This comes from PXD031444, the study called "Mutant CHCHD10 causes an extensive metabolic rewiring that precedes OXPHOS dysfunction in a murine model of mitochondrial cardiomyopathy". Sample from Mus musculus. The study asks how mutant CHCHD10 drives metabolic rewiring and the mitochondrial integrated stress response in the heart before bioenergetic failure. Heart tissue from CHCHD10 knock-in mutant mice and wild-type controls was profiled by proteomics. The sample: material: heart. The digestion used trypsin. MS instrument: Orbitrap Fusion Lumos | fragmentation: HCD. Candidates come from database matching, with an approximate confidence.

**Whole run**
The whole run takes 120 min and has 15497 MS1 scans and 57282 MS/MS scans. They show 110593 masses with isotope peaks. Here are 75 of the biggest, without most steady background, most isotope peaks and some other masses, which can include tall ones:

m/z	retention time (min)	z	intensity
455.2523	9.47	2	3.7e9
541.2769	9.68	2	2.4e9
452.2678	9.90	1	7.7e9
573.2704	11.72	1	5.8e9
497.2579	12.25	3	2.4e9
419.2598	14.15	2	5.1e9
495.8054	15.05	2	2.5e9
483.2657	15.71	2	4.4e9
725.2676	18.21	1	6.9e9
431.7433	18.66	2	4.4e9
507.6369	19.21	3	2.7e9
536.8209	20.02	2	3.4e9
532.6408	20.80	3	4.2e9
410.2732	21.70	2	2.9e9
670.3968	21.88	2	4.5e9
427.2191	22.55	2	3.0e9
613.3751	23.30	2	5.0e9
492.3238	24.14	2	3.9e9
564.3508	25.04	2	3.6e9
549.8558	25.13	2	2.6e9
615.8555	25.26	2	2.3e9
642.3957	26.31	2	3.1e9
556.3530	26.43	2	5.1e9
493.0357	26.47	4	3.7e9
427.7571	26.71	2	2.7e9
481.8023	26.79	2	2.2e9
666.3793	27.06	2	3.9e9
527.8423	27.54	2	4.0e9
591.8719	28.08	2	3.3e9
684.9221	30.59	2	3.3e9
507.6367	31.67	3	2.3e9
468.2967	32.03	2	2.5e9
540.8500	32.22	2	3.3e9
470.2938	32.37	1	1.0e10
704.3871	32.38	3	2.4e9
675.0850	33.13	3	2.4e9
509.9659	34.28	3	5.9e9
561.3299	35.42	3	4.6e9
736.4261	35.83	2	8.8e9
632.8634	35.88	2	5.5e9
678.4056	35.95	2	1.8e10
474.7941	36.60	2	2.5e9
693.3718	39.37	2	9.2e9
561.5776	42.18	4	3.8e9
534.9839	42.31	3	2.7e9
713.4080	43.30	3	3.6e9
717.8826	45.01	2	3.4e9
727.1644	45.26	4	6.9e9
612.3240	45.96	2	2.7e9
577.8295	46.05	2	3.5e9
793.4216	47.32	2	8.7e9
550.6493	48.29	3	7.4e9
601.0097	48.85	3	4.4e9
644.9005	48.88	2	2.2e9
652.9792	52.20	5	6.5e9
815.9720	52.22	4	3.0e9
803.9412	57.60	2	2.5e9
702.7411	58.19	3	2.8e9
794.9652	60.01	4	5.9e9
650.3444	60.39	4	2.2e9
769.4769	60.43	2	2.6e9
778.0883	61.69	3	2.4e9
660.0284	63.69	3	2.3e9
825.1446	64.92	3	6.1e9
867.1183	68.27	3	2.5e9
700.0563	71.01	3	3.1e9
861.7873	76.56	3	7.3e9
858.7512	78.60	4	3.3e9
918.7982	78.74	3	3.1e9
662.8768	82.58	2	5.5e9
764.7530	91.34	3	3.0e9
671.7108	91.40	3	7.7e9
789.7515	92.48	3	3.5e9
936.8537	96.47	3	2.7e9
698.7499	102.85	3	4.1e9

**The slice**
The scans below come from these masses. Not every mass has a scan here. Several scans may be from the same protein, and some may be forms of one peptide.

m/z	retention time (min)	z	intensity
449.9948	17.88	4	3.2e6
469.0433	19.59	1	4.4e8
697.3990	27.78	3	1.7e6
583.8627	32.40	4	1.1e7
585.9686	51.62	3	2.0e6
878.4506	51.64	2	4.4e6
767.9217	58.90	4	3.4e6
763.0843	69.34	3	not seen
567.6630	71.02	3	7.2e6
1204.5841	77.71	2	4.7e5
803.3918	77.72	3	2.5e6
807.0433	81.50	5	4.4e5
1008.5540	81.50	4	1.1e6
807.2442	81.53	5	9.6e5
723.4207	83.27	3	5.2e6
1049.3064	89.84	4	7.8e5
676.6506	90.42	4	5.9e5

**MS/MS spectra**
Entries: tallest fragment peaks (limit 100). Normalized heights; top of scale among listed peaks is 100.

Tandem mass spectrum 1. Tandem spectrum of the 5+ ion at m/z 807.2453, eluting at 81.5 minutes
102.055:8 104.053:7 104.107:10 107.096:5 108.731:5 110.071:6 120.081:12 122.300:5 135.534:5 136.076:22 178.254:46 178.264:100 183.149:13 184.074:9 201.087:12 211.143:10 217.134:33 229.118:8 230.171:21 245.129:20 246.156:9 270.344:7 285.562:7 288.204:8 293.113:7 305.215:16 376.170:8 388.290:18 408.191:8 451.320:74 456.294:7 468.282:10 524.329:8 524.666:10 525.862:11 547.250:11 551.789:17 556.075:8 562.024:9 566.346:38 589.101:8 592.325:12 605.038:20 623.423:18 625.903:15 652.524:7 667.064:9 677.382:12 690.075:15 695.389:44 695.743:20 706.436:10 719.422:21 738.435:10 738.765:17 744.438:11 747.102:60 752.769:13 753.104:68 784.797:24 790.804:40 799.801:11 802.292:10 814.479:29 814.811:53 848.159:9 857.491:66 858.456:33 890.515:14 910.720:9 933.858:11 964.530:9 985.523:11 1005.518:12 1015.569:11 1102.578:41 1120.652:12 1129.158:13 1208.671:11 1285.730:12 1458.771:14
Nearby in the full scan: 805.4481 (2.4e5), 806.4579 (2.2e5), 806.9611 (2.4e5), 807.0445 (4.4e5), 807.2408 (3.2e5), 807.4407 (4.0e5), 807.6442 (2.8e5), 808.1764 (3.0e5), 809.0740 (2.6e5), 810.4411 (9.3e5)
Putative peptide: [+304.2071]-TADK[+304.2071]NK[+304.2071]LEGAGSATIAEVEMPFYEDK[+304.2071] selected as M+1
Posterior probability: 0.99
Labelled peaks: immonium E = 102.055 | immonium M = 104.053 | immonium F = 120.081 | immonium Y = 136.076 | internal AE = 201.087 | internal PF-CO = 217.134 | internal EV = 229.118 | internal PF = 245.129 | internal YE = 293.113 | intact tag = 305.215 | internal MPF = 376.170 | internal PFY = 408.191 | y1 = 451.320 | b6^3 = 524.329 | b6^3 M+1 = 524.666 | y6^2 = 551.789 | b7^3 = 562.024 | y2 = 566.346 | b3 = 592.325 | b8^3 = 605.038 | y3-H2O = 677.382 | y3 = 695.389 | b12^3 = 695.743 | b13^3 = 719.422 | b14^3 = 753.104 | b15^3 = 790.804 | b16^3 = 814.479 | b16^3 M+1 = 814.811 | b17^3 = 857.491 | y4 = 858.456 | b18^3 = 890.515 | y5 = 1005.518 | y6 = 1102.578 | b5-H2O = 1120.652 | b14^2 = 1129.158 | b17^2 = 1285.730

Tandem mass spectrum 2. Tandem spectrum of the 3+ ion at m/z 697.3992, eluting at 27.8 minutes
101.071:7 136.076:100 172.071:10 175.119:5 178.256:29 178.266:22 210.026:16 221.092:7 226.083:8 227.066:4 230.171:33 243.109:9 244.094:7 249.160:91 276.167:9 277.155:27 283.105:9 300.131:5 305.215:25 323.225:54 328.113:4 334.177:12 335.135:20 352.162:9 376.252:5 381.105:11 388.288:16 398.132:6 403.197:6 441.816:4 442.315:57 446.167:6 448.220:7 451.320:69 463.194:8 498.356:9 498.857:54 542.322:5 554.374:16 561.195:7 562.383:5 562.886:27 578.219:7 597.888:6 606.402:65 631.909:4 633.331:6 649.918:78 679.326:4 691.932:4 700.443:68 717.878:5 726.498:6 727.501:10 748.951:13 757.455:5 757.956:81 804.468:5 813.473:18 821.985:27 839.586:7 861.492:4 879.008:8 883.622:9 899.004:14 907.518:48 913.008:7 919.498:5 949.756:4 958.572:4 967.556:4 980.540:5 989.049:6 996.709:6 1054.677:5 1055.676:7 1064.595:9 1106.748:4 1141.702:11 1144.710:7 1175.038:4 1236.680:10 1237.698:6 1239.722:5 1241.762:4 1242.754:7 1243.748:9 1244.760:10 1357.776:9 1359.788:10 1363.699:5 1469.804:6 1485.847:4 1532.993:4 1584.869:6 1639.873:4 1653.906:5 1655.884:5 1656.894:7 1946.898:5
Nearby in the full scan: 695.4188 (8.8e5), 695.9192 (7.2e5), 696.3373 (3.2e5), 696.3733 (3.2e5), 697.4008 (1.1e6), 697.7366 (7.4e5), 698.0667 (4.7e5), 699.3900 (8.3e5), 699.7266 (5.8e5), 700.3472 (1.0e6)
Putative peptide: IYGNQDTSSQLK[+304.2071]K[+304.2071]
Posterior probability: 0.99
Labelled peaks: immonium Q = 101.071 | immonium Y = 136.076 | internal GN = 172.071 | internal YG = 221.092 | internal NQ = 243.109 | internal QD = 244.094 | a2 = 249.160 | b2 = 277.155 | internal GNQ = 300.131 | intact tag = 305.215 | b3 = 334.177 | internal YGN = 335.135 | y2^2 = 442.315 | b4 = 448.220 | y1 = 451.320 | internal YGNQ = 463.194 | y3^2 = 498.857 | y4-NH3^2 = 554.374 | y4^2 = 562.886 | y5-NH3^2 = 597.888 | y5^2 = 606.402 | y6^2 = 649.918 | y7-NH3^2 = 691.932 | y7^2 = 700.443 | y8-H2O^2 = 748.951 | y8^2 = 757.956 | y9-NH3^2 = 813.473 | y9^2 = 821.985 | y10^2 = 879.008 | y2 = 883.622 | y11-NH3^2 = 899.004 | y11^2 = 907.518 | y12-NH3^2 = 980.540 | y12^2 = 989.049 | y3 = 996.709 | y4-H2O = 1106.748 | b12 = 1639.873

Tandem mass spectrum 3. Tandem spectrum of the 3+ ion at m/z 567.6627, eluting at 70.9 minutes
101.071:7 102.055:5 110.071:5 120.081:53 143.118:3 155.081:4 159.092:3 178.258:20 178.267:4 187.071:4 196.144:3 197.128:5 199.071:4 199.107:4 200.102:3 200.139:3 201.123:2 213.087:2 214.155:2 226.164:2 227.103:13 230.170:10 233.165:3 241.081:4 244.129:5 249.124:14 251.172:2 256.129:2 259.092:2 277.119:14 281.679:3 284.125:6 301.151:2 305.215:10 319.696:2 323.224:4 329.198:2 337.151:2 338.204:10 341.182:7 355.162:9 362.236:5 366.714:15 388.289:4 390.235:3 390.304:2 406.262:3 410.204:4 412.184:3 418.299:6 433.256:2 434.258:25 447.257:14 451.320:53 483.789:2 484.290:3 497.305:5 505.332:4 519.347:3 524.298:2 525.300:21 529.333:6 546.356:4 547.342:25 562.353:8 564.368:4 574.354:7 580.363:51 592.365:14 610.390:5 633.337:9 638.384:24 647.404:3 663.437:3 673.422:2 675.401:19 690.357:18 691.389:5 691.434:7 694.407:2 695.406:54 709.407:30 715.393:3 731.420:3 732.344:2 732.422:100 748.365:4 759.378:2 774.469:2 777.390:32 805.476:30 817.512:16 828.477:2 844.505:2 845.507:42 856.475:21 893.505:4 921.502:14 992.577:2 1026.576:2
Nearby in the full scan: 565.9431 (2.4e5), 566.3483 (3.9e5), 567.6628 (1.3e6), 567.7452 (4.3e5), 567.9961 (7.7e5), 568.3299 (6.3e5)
Putative peptide: [+304.2071]-EIQGLFEEK[+304.2071]
Posterior probability: 0.99
Labelled peaks: immonium Q = 101.071 | immonium E = 102.055 | immonium F = 120.081 | y1^2 = 226.164 | internal EE-H2O = 241.081 | internal FE-CO = 249.124 | internal EE = 259.092 | internal FE = 277.119 | y2-H2O^2 = 281.679 | intact tag = 305.215 | a1 = 406.262 | b1 = 434.258 | y1 = 451.320 | a2 = 519.347 | b2-H2O = 529.333 | b2 = 547.342 | y2-H2O = 562.353 | y2 = 580.363 | a3 = 647.404 | b3 = 675.401 | y3-H2O = 691.389 | y3 = 709.407 | b4-NH3 = 715.393 | b4 = 732.422 | a5 = 817.512 | b5-NH3 = 828.477 | b5 = 845.507 | y4 = 856.475 | b6 = 992.577 | y6 = 1026.576

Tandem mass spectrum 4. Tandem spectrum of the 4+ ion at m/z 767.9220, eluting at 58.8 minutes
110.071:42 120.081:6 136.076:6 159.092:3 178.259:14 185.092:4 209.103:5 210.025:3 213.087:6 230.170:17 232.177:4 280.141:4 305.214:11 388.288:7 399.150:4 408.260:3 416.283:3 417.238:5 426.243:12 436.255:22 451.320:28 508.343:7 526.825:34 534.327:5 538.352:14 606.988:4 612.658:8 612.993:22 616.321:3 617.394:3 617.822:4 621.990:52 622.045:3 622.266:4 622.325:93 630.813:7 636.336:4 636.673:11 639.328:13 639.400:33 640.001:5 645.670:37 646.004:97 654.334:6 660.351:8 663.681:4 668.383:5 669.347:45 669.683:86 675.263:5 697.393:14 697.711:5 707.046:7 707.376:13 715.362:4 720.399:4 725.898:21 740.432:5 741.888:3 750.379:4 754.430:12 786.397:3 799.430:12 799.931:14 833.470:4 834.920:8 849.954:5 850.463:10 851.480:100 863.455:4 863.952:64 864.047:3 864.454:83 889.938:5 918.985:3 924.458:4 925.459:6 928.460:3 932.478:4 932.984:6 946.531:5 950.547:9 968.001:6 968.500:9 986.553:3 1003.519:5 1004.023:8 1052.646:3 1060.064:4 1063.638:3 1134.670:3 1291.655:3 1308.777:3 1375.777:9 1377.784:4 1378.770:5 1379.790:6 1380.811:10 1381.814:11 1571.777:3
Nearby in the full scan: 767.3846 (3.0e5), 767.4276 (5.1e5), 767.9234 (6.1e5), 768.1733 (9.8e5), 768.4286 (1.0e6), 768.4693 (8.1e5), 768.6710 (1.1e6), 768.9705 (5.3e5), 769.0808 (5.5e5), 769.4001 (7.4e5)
Putative peptide: [+304.2071]-MPSK[+304.2071]PGEDFEHAALVPDTSK[+304.2071]
Posterior probability: 0.99
Labelled peaks: immonium H = 110.071 | immonium F = 120.081 | internal PS = 185.092 | internal HA = 209.103 | internal PD = 213.087 | internal HAA = 280.141 | intact tag = 305.214 | internal PGED = 399.150 | a1 = 408.260 | y5-H2O^2 = 417.238 | y5^2 = 426.243 | b1 = 436.255 | y1 = 451.320 | b4^2 = 526.825 | y2 = 538.352 | internal PSK[+304.2071] = 617.394 | b11^3 = 621.990 | b11^3 M+1 = 622.325 | y3 = 639.400 | b12^3 = 645.670 | b7^2 = 668.383 | b13^3 = 669.347 | b13^3 M+1 = 669.683 | internal PGEDFE = 675.263 | b14^3 = 707.046 | b14^3 M+1 = 707.376 | b8^2 = 725.898 | y4 = 754.430 | b9^2 = 799.430 | b9^2 M+1 = 799.931 | y5-H2O = 833.470 | y5 = 851.480 | b10^2 = 863.952 | b10^2 M+1 = 864.454 | b11^2 = 932.478 | b11^2 M+1 = 932.984 | y6 = 950.547 | b12^2 = 968.001 | b12^2 M+1 = 968.500 | b13^2 = 1003.519 | b13^2 M+1 = 1004.023 | b4 = 1052.646 | b14^2 = 1060.064 | y7 = 1063.638 | y8 = 1134.670

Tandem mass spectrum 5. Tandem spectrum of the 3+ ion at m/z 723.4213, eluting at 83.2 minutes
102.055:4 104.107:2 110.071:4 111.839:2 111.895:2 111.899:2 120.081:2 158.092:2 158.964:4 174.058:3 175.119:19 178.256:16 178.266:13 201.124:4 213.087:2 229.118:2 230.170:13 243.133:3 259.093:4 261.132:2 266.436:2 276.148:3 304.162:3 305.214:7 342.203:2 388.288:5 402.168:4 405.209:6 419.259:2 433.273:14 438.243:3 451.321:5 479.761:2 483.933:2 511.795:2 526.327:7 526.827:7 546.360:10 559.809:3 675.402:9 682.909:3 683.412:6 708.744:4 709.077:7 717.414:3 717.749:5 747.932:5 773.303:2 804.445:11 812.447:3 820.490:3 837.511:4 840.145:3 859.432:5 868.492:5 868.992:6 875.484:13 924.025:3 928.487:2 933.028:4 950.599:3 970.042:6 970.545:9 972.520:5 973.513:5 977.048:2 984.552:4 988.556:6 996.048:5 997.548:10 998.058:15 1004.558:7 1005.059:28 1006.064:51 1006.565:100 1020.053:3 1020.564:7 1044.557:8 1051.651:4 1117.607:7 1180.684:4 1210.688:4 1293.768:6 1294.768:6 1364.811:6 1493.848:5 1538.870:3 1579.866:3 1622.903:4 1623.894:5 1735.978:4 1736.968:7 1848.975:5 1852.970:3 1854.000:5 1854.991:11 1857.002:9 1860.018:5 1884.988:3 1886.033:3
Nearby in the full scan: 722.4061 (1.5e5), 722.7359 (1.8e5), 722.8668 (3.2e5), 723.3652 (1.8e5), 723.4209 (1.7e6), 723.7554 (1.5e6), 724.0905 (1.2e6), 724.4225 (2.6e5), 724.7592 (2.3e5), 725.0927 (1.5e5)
Putative peptide: [+304.2071]-QLEEALETLK[+304.2071]TER
Posterior probability: 0.99
Labelled peaks: immonium E = 102.055 | y1-NH3 = 158.092 | y1 = 175.119 | y2 = 304.162 | intact tag = 305.214 | y3 = 405.209 | y4^2 = 419.259 | b1 = 433.273 | y6^2 = 526.327 | y6^2 M+1 = 526.827 | b2 = 546.360 | b3 = 675.402 | y9^2 = 682.909 | prec-H2O^3 = 717.414 | prec-NH3^3 = 717.749 | b4 = 804.445 | y4-NH3 = 820.490 | y4 = 837.511 | y12^2 = 868.492 | y12^2 M+1 = 868.992 | b5 = 875.484 | y5 = 950.599 | b6-H2O = 970.545 | b6 = 988.556 | y6 = 1051.651 | b7 = 1117.607 | y7 = 1180.684 | y8 = 1293.768 | y8 M+1 = 1294.768 | y9 = 1364.811 | y10 = 1493.848 | y11 = 1622.903 | y11 M+1 = 1623.894 | y12 = 1735.978 | y12 M+1 = 1736.968

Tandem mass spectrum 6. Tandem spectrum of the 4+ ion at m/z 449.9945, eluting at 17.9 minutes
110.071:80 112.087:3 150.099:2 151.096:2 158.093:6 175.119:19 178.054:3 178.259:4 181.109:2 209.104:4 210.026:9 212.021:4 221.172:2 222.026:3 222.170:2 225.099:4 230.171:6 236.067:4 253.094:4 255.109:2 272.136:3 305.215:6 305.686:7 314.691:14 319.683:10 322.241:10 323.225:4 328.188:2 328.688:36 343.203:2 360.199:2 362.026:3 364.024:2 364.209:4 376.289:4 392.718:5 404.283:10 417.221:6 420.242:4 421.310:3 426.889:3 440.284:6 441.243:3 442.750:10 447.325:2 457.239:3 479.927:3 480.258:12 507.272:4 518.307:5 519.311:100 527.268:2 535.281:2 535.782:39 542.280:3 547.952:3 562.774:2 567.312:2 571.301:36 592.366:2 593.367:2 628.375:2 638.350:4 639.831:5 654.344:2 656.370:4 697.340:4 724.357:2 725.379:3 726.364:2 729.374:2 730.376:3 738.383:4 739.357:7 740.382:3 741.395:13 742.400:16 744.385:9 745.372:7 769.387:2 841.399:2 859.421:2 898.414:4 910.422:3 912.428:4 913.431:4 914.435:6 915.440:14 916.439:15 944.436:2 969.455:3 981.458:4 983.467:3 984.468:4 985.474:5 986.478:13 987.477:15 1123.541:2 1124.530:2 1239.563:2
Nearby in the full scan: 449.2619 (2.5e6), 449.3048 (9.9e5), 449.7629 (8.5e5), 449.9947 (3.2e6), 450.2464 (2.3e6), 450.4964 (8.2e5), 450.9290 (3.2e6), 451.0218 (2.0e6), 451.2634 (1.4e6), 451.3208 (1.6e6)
Putative peptide: unassigned

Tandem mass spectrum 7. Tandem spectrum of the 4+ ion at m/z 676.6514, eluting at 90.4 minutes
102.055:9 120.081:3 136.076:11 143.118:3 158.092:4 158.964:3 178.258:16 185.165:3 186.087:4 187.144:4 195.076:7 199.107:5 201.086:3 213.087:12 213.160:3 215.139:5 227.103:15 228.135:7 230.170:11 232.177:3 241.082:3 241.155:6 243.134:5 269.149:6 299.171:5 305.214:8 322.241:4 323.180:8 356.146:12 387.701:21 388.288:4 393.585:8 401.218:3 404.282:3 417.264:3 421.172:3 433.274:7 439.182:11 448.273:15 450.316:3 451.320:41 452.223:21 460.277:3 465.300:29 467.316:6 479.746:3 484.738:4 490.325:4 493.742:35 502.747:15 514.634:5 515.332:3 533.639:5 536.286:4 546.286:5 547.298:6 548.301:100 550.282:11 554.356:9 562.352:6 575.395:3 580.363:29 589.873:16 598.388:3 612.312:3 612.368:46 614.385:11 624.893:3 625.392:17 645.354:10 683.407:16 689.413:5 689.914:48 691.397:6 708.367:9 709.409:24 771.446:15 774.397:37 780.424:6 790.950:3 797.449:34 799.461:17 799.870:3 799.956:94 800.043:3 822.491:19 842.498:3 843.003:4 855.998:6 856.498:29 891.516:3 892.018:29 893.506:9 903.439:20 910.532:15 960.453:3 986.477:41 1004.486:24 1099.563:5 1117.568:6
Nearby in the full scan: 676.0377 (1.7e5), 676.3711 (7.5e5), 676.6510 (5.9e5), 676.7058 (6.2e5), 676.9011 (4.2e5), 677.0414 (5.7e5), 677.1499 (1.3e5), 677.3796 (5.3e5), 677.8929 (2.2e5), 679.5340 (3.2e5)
Putative peptide: [+304.2071]-EK[+304.2071]IQAAEYGLAVLEEK[+304.2071]
Posterior probability: 0.99
Labelled peaks: immonium E = 102.055 | immonium Y = 136.076 | intact tag = 305.214 | internal AEYG = 421.172 | y1 = 451.320 | b3^2 = 490.325 | b4^2 = 554.356 | y2-H2O = 562.352 | y2 = 580.363 | b5^2 = 589.873 | b6^2 = 625.392 | b7^2 = 689.914 | y3-H2O = 691.397 | y3 = 709.409 | b8^2 = 771.446 | b9-H2O^2 = 790.950 | b9^2 = 799.956 | y4 = 822.491 | b10^2 = 856.498 | b11^2 = 892.018

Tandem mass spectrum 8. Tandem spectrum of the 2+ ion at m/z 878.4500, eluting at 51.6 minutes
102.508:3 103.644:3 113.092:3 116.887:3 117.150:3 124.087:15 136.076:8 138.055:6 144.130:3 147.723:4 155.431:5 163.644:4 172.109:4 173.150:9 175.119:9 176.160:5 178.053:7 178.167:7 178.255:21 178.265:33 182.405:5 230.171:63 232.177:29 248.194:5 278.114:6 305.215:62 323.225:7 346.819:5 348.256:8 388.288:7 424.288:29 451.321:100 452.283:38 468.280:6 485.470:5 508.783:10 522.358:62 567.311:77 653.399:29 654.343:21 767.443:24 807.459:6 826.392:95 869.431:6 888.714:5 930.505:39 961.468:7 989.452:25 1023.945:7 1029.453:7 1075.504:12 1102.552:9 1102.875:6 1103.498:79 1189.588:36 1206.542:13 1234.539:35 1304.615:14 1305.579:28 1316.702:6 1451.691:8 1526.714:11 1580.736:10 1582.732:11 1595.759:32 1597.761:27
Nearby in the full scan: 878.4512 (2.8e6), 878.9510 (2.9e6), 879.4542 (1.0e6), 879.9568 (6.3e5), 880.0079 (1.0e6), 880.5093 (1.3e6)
Putative peptide: [+304.2071]-FDSGDYNMAK[+304.2071]
Posterior probability: 0.99
Labelled peaks: immonium Y = 136.076 | internal YN = 278.114 | intact tag = 305.215 | a1 = 424.288 | y1 = 451.321 | b1 = 452.283 | y2 = 522.358 | b2 = 567.311 | y3 = 653.399 | b3 = 654.343 | y4 = 767.443 | b5 = 826.392 | y5 = 930.505 | b6 = 989.452 | a7 = 1075.504 | y7 = 1102.552 | b7 = 1103.498 | y8 = 1189.588 | a8 = 1206.542 | b8 = 1234.539 | y9 = 1304.615 | b9 = 1305.579

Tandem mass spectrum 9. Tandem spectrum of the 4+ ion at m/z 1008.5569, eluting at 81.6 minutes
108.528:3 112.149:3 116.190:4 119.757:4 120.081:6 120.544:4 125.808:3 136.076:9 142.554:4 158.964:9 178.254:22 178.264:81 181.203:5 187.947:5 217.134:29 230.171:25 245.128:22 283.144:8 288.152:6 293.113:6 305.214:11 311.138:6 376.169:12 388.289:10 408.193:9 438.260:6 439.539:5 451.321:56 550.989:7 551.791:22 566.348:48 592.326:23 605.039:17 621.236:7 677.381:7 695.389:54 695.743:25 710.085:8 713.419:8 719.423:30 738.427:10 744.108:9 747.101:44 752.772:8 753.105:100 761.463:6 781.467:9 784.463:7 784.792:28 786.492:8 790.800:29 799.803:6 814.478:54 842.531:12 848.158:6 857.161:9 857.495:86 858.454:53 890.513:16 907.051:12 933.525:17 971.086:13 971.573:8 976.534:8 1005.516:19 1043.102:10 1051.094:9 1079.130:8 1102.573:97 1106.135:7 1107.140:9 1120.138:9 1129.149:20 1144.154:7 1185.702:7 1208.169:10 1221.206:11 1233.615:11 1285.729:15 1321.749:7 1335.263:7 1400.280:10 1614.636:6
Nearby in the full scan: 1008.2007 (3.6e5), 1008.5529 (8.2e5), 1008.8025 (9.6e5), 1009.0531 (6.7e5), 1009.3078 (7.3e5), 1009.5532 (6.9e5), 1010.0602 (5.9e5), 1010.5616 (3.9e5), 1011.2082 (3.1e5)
Putative peptide: [+304.2071]-TADK[+304.2071]NK[+304.2071]LEGAGSATIAEVEMPFYEDK[+304.2071]
Posterior probability: 0.99
Labelled peaks: immonium F = 120.081 | immonium Y = 136.076 | internal PF-CO = 217.134 | internal PF = 245.128 | internal FY-CO = 283.144 | internal YE = 293.113 | intact tag = 305.214 | internal FY = 311.138 | internal MPF = 376.169 | internal PFY = 408.193 | y1 = 451.321 | y6^2 = 551.791 | y2 = 566.348 | b3 = 592.326 | b8^3 = 605.039 | y3-H2O = 677.381 | y3 = 695.389 | b12^3 = 695.743 | b13^3 = 719.423 | b14^3 = 753.105 | b15^3 = 790.800 | b16^3 = 814.478 | b7^2 = 842.531 | b17^3 = 857.495 | y4 = 858.454 | b18^3 = 890.513 | b8^2 = 907.051 | b19^3 = 933.525 | b10^2 = 971.086 | y5 = 1005.516 | b12^2 = 1043.102 | y6 = 1102.573 | b14-H2O^2 = 1120.138 | b14^2 = 1129.149 | b15^2 = 1185.702 | b16^2 = 1221.206 | y7 = 1233.615 | b17^2 = 1285.729 | b18^2 = 1335.263

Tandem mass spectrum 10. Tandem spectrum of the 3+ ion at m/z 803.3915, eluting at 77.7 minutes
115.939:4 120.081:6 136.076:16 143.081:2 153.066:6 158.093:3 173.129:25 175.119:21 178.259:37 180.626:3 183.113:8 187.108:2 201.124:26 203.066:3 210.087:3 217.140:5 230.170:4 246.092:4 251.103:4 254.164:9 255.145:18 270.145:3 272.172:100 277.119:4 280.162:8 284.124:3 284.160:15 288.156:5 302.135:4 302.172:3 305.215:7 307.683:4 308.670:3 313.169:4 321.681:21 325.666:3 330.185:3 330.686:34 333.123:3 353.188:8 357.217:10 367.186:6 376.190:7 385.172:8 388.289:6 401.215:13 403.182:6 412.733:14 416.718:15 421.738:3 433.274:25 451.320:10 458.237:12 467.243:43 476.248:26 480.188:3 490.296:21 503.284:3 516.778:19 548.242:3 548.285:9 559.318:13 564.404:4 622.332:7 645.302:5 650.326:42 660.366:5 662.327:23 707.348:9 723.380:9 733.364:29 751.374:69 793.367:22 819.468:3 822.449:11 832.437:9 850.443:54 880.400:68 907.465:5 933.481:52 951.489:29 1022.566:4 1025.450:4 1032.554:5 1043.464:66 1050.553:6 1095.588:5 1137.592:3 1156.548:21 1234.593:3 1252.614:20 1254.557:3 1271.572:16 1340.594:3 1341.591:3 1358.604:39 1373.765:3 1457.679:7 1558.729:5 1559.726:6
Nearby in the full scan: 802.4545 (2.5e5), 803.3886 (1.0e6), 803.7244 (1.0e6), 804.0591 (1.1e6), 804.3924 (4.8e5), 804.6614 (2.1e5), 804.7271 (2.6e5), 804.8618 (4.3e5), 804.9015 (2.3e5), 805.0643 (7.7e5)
Putative peptide: [+304.2071]-QGC[+57.0215]TVTVSDLYSMNFEPR
Posterior probability: 0.99
Labelled peaks: immonium F = 120.081 | immonium Y = 136.076 | y1-NH3 = 158.093 | internal TV-CO = 173.129 | y1 = 175.119 | internal TV-H2O = 183.113 | internal VS = 187.108 | internal TV = 201.124 | internal SD = 203.066 | internal MN = 246.092 | internal YS = 251.103 | y2-H2O = 254.164 | y2-NH3 = 255.145 | internal TVS-H2O = 270.145 | y2 = 272.172 | internal FE = 277.119 | internal VSD-H2O = 284.124 | internal TVT-H2O = 284.160 | internal TVS = 288.156 | internal VSD = 302.135 | internal TVT = 302.172 | intact tag = 305.215 | internal SMN = 333.123 | y3 = 401.215 | internal TVSD = 403.182 | b1 = 433.274 | internal SMNF = 480.188 | b2 = 490.296 | y4 = 548.285 | a3 = 622.332 | y5-NH3 = 645.302 | b3 = 650.326 | y5 = 662.327 | a4 = 723.380 | b4-H2O = 733.364 | b4 = 751.374 | y6 = 793.367 | a5 = 822.449 | b5-H2O = 832.437 | b5 = 850.443 | y7 = 880.400 | b6-H2O = 933.481 | b6 = 951.489 | a7 = 1022.566 | y8-H2O = 1025.450 | b7-H2O = 1032.554 | y8 = 1043.464 | b7 = 1050.553 | b8 = 1137.592 | y9 = 1156.548 | b9 = 1252.614 | y10-NH3 = 1254.557 | y10 = 1271.572 | y11-H2O = 1340.594 | y11-NH3 = 1341.591 | y11 = 1358.604 | y12 = 1457.679 | y13 = 1558.729 | y13 M+1 = 1559.726

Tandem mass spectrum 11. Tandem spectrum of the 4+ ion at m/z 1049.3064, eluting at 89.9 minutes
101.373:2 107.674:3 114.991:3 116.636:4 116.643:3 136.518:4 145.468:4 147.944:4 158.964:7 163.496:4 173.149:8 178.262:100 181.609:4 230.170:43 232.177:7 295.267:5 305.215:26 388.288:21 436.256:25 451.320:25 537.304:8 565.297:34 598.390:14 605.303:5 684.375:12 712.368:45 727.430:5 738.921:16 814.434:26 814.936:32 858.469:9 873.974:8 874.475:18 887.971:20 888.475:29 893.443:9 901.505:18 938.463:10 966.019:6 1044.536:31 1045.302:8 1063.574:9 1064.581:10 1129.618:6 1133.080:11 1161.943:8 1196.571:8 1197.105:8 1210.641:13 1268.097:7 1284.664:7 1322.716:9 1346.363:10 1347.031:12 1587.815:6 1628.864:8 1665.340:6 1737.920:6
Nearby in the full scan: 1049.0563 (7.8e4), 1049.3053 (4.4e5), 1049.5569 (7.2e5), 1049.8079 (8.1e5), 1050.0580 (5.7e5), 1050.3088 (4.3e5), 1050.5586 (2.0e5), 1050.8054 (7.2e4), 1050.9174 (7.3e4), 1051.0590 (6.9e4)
Putative peptide: [+304.2071]-MEFPEQEK[+304.2071]FPSSFAEPLDK[+304.2071]GEMEFK[+304.2071]
Posterior probability: 0.99
Labelled peaks: intact tag = 305.215 | b1 = 436.256 | y1 = 451.320 | a2 = 537.304 | b2 = 565.297 | y2 = 598.390 | a3 = 684.375 | b3 = 712.368 | y3 = 727.430 | y7^2 = 738.921 | b8^2 = 814.434 | b8^2 M+1 = 814.936 | y4 = 858.469 | b9^2 = 887.971 | b9^2 M+1 = 888.475 | y10^2 = 901.505 | b5 = 938.463 | y11^2 = 966.019 | y6 = 1044.536 | internal PEQEK[+304.2071]F = 1063.574 | internal PEQEK[+304.2071]F M+1 = 1064.581 | b15^2 = 1197.105 | y16^2 = 1210.641 | y20^2 = 1628.864

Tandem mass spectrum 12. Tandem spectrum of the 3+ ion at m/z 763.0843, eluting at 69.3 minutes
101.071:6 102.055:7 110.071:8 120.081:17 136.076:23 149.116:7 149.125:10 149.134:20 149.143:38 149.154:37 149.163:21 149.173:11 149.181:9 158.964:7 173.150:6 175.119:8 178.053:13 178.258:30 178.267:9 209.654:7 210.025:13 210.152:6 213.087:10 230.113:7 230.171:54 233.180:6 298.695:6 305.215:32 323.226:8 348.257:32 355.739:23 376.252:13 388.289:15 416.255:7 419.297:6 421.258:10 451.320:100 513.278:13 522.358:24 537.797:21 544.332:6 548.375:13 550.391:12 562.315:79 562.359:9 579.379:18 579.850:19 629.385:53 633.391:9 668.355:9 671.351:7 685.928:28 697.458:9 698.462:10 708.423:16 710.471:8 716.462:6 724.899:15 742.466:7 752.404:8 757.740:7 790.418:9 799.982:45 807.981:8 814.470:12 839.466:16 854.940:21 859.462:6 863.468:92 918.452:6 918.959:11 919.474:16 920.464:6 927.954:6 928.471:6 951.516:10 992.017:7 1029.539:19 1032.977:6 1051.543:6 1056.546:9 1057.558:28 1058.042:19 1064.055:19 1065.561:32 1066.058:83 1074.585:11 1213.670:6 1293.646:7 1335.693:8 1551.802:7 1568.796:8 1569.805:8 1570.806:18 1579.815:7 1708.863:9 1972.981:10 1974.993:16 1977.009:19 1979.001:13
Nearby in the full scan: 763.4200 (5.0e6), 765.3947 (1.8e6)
Putative peptide: [+304.2071]-AADLRQDFNLMEQK[+304.2071]
Posterior probability: 0.99
Labelled peaks: immonium Q = 101.071 | immonium E = 102.055 | immonium F = 120.081 | intact tag = 305.215 | a1 = 348.257 | b1 = 376.252 | b5^2 = 416.255 | a2 = 419.297 | y1 = 451.320 | internal DLRQ = 513.278 | b7^2 = 537.797 | b3 = 562.315 | y2-NH3 = 562.359 | y2 = 579.379 | b9^2 = 668.355 | y3 = 708.423 | b10^2 = 724.899 | b11^2 = 790.418 | b5-NH3 = 814.470 | y4 = 839.466 | b12^2 = 854.940 | y11^2 = 863.468 | b13^2 = 918.959 | b7-NH3 = 1057.558 | b7 = 1074.585 | y7 = 1213.670 | b9 = 1335.693 | b11 = 1579.815 | b12 = 1708.863

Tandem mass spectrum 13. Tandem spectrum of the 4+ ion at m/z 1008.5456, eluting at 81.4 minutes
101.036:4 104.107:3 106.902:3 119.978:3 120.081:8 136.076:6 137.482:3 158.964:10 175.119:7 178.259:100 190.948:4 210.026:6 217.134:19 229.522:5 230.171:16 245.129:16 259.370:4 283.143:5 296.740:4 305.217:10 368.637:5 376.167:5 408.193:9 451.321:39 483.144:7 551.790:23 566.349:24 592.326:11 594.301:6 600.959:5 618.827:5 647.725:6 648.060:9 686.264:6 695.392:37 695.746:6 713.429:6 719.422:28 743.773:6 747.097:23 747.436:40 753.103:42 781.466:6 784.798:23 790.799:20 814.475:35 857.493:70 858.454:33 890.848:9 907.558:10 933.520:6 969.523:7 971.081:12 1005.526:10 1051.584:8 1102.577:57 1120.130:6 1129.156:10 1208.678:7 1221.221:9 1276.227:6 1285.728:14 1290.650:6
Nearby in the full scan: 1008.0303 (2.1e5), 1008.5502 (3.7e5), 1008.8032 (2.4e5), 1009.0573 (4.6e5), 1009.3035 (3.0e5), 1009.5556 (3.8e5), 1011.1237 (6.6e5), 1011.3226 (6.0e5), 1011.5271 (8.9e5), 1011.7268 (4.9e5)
Same precursor as scan 9 and at about the same time. Shared peaks include that scan's b19^3, y1, y2, y3, y4, y5, y6 and y6^2.
Putative peptide: [+304.2071]-TADK[+304.2071]NK[+304.2071]LEGAGSATIAEVEMPFYEDK[+304.2071]
Posterior probability: 0.90
Labelled peaks: immonium F = 120.081 | immonium Y = 136.076 | internal PF-CO = 217.134 | internal PF = 245.129 | intact tag = 305.217 | internal MPF = 376.167 | internal PFY = 408.193 | y1 = 451.321 | y6^2 = 551.790 | y2 = 566.349 | b3 = 592.326 | b10^3 = 647.725 | b10^3 M+1 = 648.060 | y3 = 695.392 | b12^3 = 695.746 | b13^3 = 719.422 | b14^3 = 753.103 | b15^3 = 790.799 | b16^3 = 814.475 | b17^3 = 857.493 | y4 = 858.454 | b19^3 = 933.520 | b10^2 = 971.081 | y5 = 1005.526 | y6 = 1102.577 | b14^2 = 1129.156 | b16^2 = 1221.221 | b17^2 = 1285.728

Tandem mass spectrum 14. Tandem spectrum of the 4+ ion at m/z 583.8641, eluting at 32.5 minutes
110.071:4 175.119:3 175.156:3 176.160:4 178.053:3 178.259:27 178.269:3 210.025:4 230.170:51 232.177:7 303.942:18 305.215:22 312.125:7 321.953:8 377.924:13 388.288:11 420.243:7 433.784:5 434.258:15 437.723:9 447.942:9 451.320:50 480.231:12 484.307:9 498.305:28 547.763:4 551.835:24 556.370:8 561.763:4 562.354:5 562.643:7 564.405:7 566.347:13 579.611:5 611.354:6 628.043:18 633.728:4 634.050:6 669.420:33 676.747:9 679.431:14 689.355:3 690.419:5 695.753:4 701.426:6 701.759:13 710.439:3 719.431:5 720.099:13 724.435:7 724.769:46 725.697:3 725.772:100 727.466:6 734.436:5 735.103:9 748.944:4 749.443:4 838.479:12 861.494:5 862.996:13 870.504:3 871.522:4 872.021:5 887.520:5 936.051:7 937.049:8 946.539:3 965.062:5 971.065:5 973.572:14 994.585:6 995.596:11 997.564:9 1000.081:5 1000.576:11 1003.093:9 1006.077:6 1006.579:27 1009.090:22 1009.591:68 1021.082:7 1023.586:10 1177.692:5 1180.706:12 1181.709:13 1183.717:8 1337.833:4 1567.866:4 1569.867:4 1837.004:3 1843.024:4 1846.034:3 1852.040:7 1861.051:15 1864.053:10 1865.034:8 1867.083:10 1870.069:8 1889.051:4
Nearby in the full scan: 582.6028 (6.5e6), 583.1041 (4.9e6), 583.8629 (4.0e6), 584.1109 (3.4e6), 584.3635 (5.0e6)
Putative peptide: [+304.2071]-EK[+304.2071]EPEK[+304.2071]LDK[+304.2071]
Posterior probability: 0.99
Labelled peaks: intact tag = 305.215 | b2^2 = 433.784 | b1 = 434.258 | y1 = 451.320 | b3^2 = 498.305 | y4^2 = 556.370 | y2 = 566.347 | prec-NH3^4 = 579.611 | b5^2 = 611.354 | b8^3 = 628.043 | y8^3 = 633.728 | y6^2 = 669.420 | y3 = 679.431 | b3 = 995.596 | y6 = 1337.833

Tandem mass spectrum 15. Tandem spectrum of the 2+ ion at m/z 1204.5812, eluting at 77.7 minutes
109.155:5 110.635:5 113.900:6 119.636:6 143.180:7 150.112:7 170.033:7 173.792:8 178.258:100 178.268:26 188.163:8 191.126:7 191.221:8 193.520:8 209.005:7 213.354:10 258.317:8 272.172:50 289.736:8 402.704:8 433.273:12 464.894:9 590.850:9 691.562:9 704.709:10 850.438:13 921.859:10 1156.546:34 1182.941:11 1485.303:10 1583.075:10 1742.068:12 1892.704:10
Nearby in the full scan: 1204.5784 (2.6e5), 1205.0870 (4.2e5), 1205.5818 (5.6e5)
The same neutral mass as scan 10, in a different charge state and at about the same time. The peaks in common include that scan's b1, b5, y2 and y9.
Putative peptide: [+304.2071]-QGC[+57.0215]TVTVSDLYSMNFEPR
Posterior probability: 0.60
Labelled peaks: y2 = 272.172 | b1 = 433.273 | b5 = 850.438 | y9 = 1156.546

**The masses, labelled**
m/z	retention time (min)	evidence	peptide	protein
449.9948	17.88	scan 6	unlabelled	-
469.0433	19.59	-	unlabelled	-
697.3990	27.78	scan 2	IYGNQDTSSQLK[+304.2071]K[+304.2071]	Itih2
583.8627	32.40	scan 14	[+304.2071]-EK[+304.2071]EPEK[+304.2071]LDK[+304.2071]	Sf3b2
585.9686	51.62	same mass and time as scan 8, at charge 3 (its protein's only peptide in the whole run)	[+304.2071]-FDSGDYNMAK[+304.2071]	Ensa (or a close relative) (rests on one peptide)
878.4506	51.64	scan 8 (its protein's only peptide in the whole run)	[+304.2071]-FDSGDYNMAK[+304.2071]	Ensa (or a close relative) (rests on one peptide)
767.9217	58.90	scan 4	[+304.2071]-MPSK[+304.2071]PGEDFEHAALVPDTSK[+304.2071]	Map2
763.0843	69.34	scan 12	[+304.2071]-AADLRQDFNLMEQK[+304.2071]	Add2
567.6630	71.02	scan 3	[+304.2071]-EIQGLFEEK[+304.2071]	Map2
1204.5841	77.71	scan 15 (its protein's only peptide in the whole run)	[+304.2071]-QGC[+57.0215]TVTVSDLYSMNFEPR (uncertain)	Nqo2, if the peptide is right (rests on one peptide)
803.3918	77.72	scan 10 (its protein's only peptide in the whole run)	[+304.2071]-QGC[+57.0215]TVTVSDLYSMNFEPR	Nqo2 (rests on one peptide)
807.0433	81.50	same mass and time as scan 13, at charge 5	[+304.2071]-TADK[+304.2071]NK[+304.2071]LEGAGSATIAEVEMPFYEDK[+304.2071]	Map2
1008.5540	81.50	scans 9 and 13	[+304.2071]-TADK[+304.2071]NK[+304.2071]LEGAGSATIAEVEMPFYEDK[+304.2071]	Map2
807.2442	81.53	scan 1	[+304.2071]-TADK[+304.2071]NK[+304.2071]LEGAGSATIAEVEMPFYEDK[+304.2071] selected as M+1	Map2
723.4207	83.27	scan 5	[+304.2071]-QLEEALETLK[+304.2071]TER	Bicd2
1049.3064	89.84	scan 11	[+304.2071]-MEFPEQEK[+304.2071]FPSSFAEPLDK[+304.2071]GEMEFK[+304.2071]	Map2
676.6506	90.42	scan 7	[+304.2071]-EK[+304.2071]IQAAEYGLAVLEEK[+304.2071]	Bicd2

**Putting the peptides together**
- Scans 1, 3, 4, 9, 11 and 13: 4 peptides of Microtubule-associated protein 2 (Map2, P20357). These scans cover residues 159-203 and 530-564 of its 1828 residues.
- Scans 5 and 7: 2 peptides of Protein bicaudal D homolog 2 (Bicd2, Q921C5). These scans cover residues 39-54 and 239-251 of its 820 residues.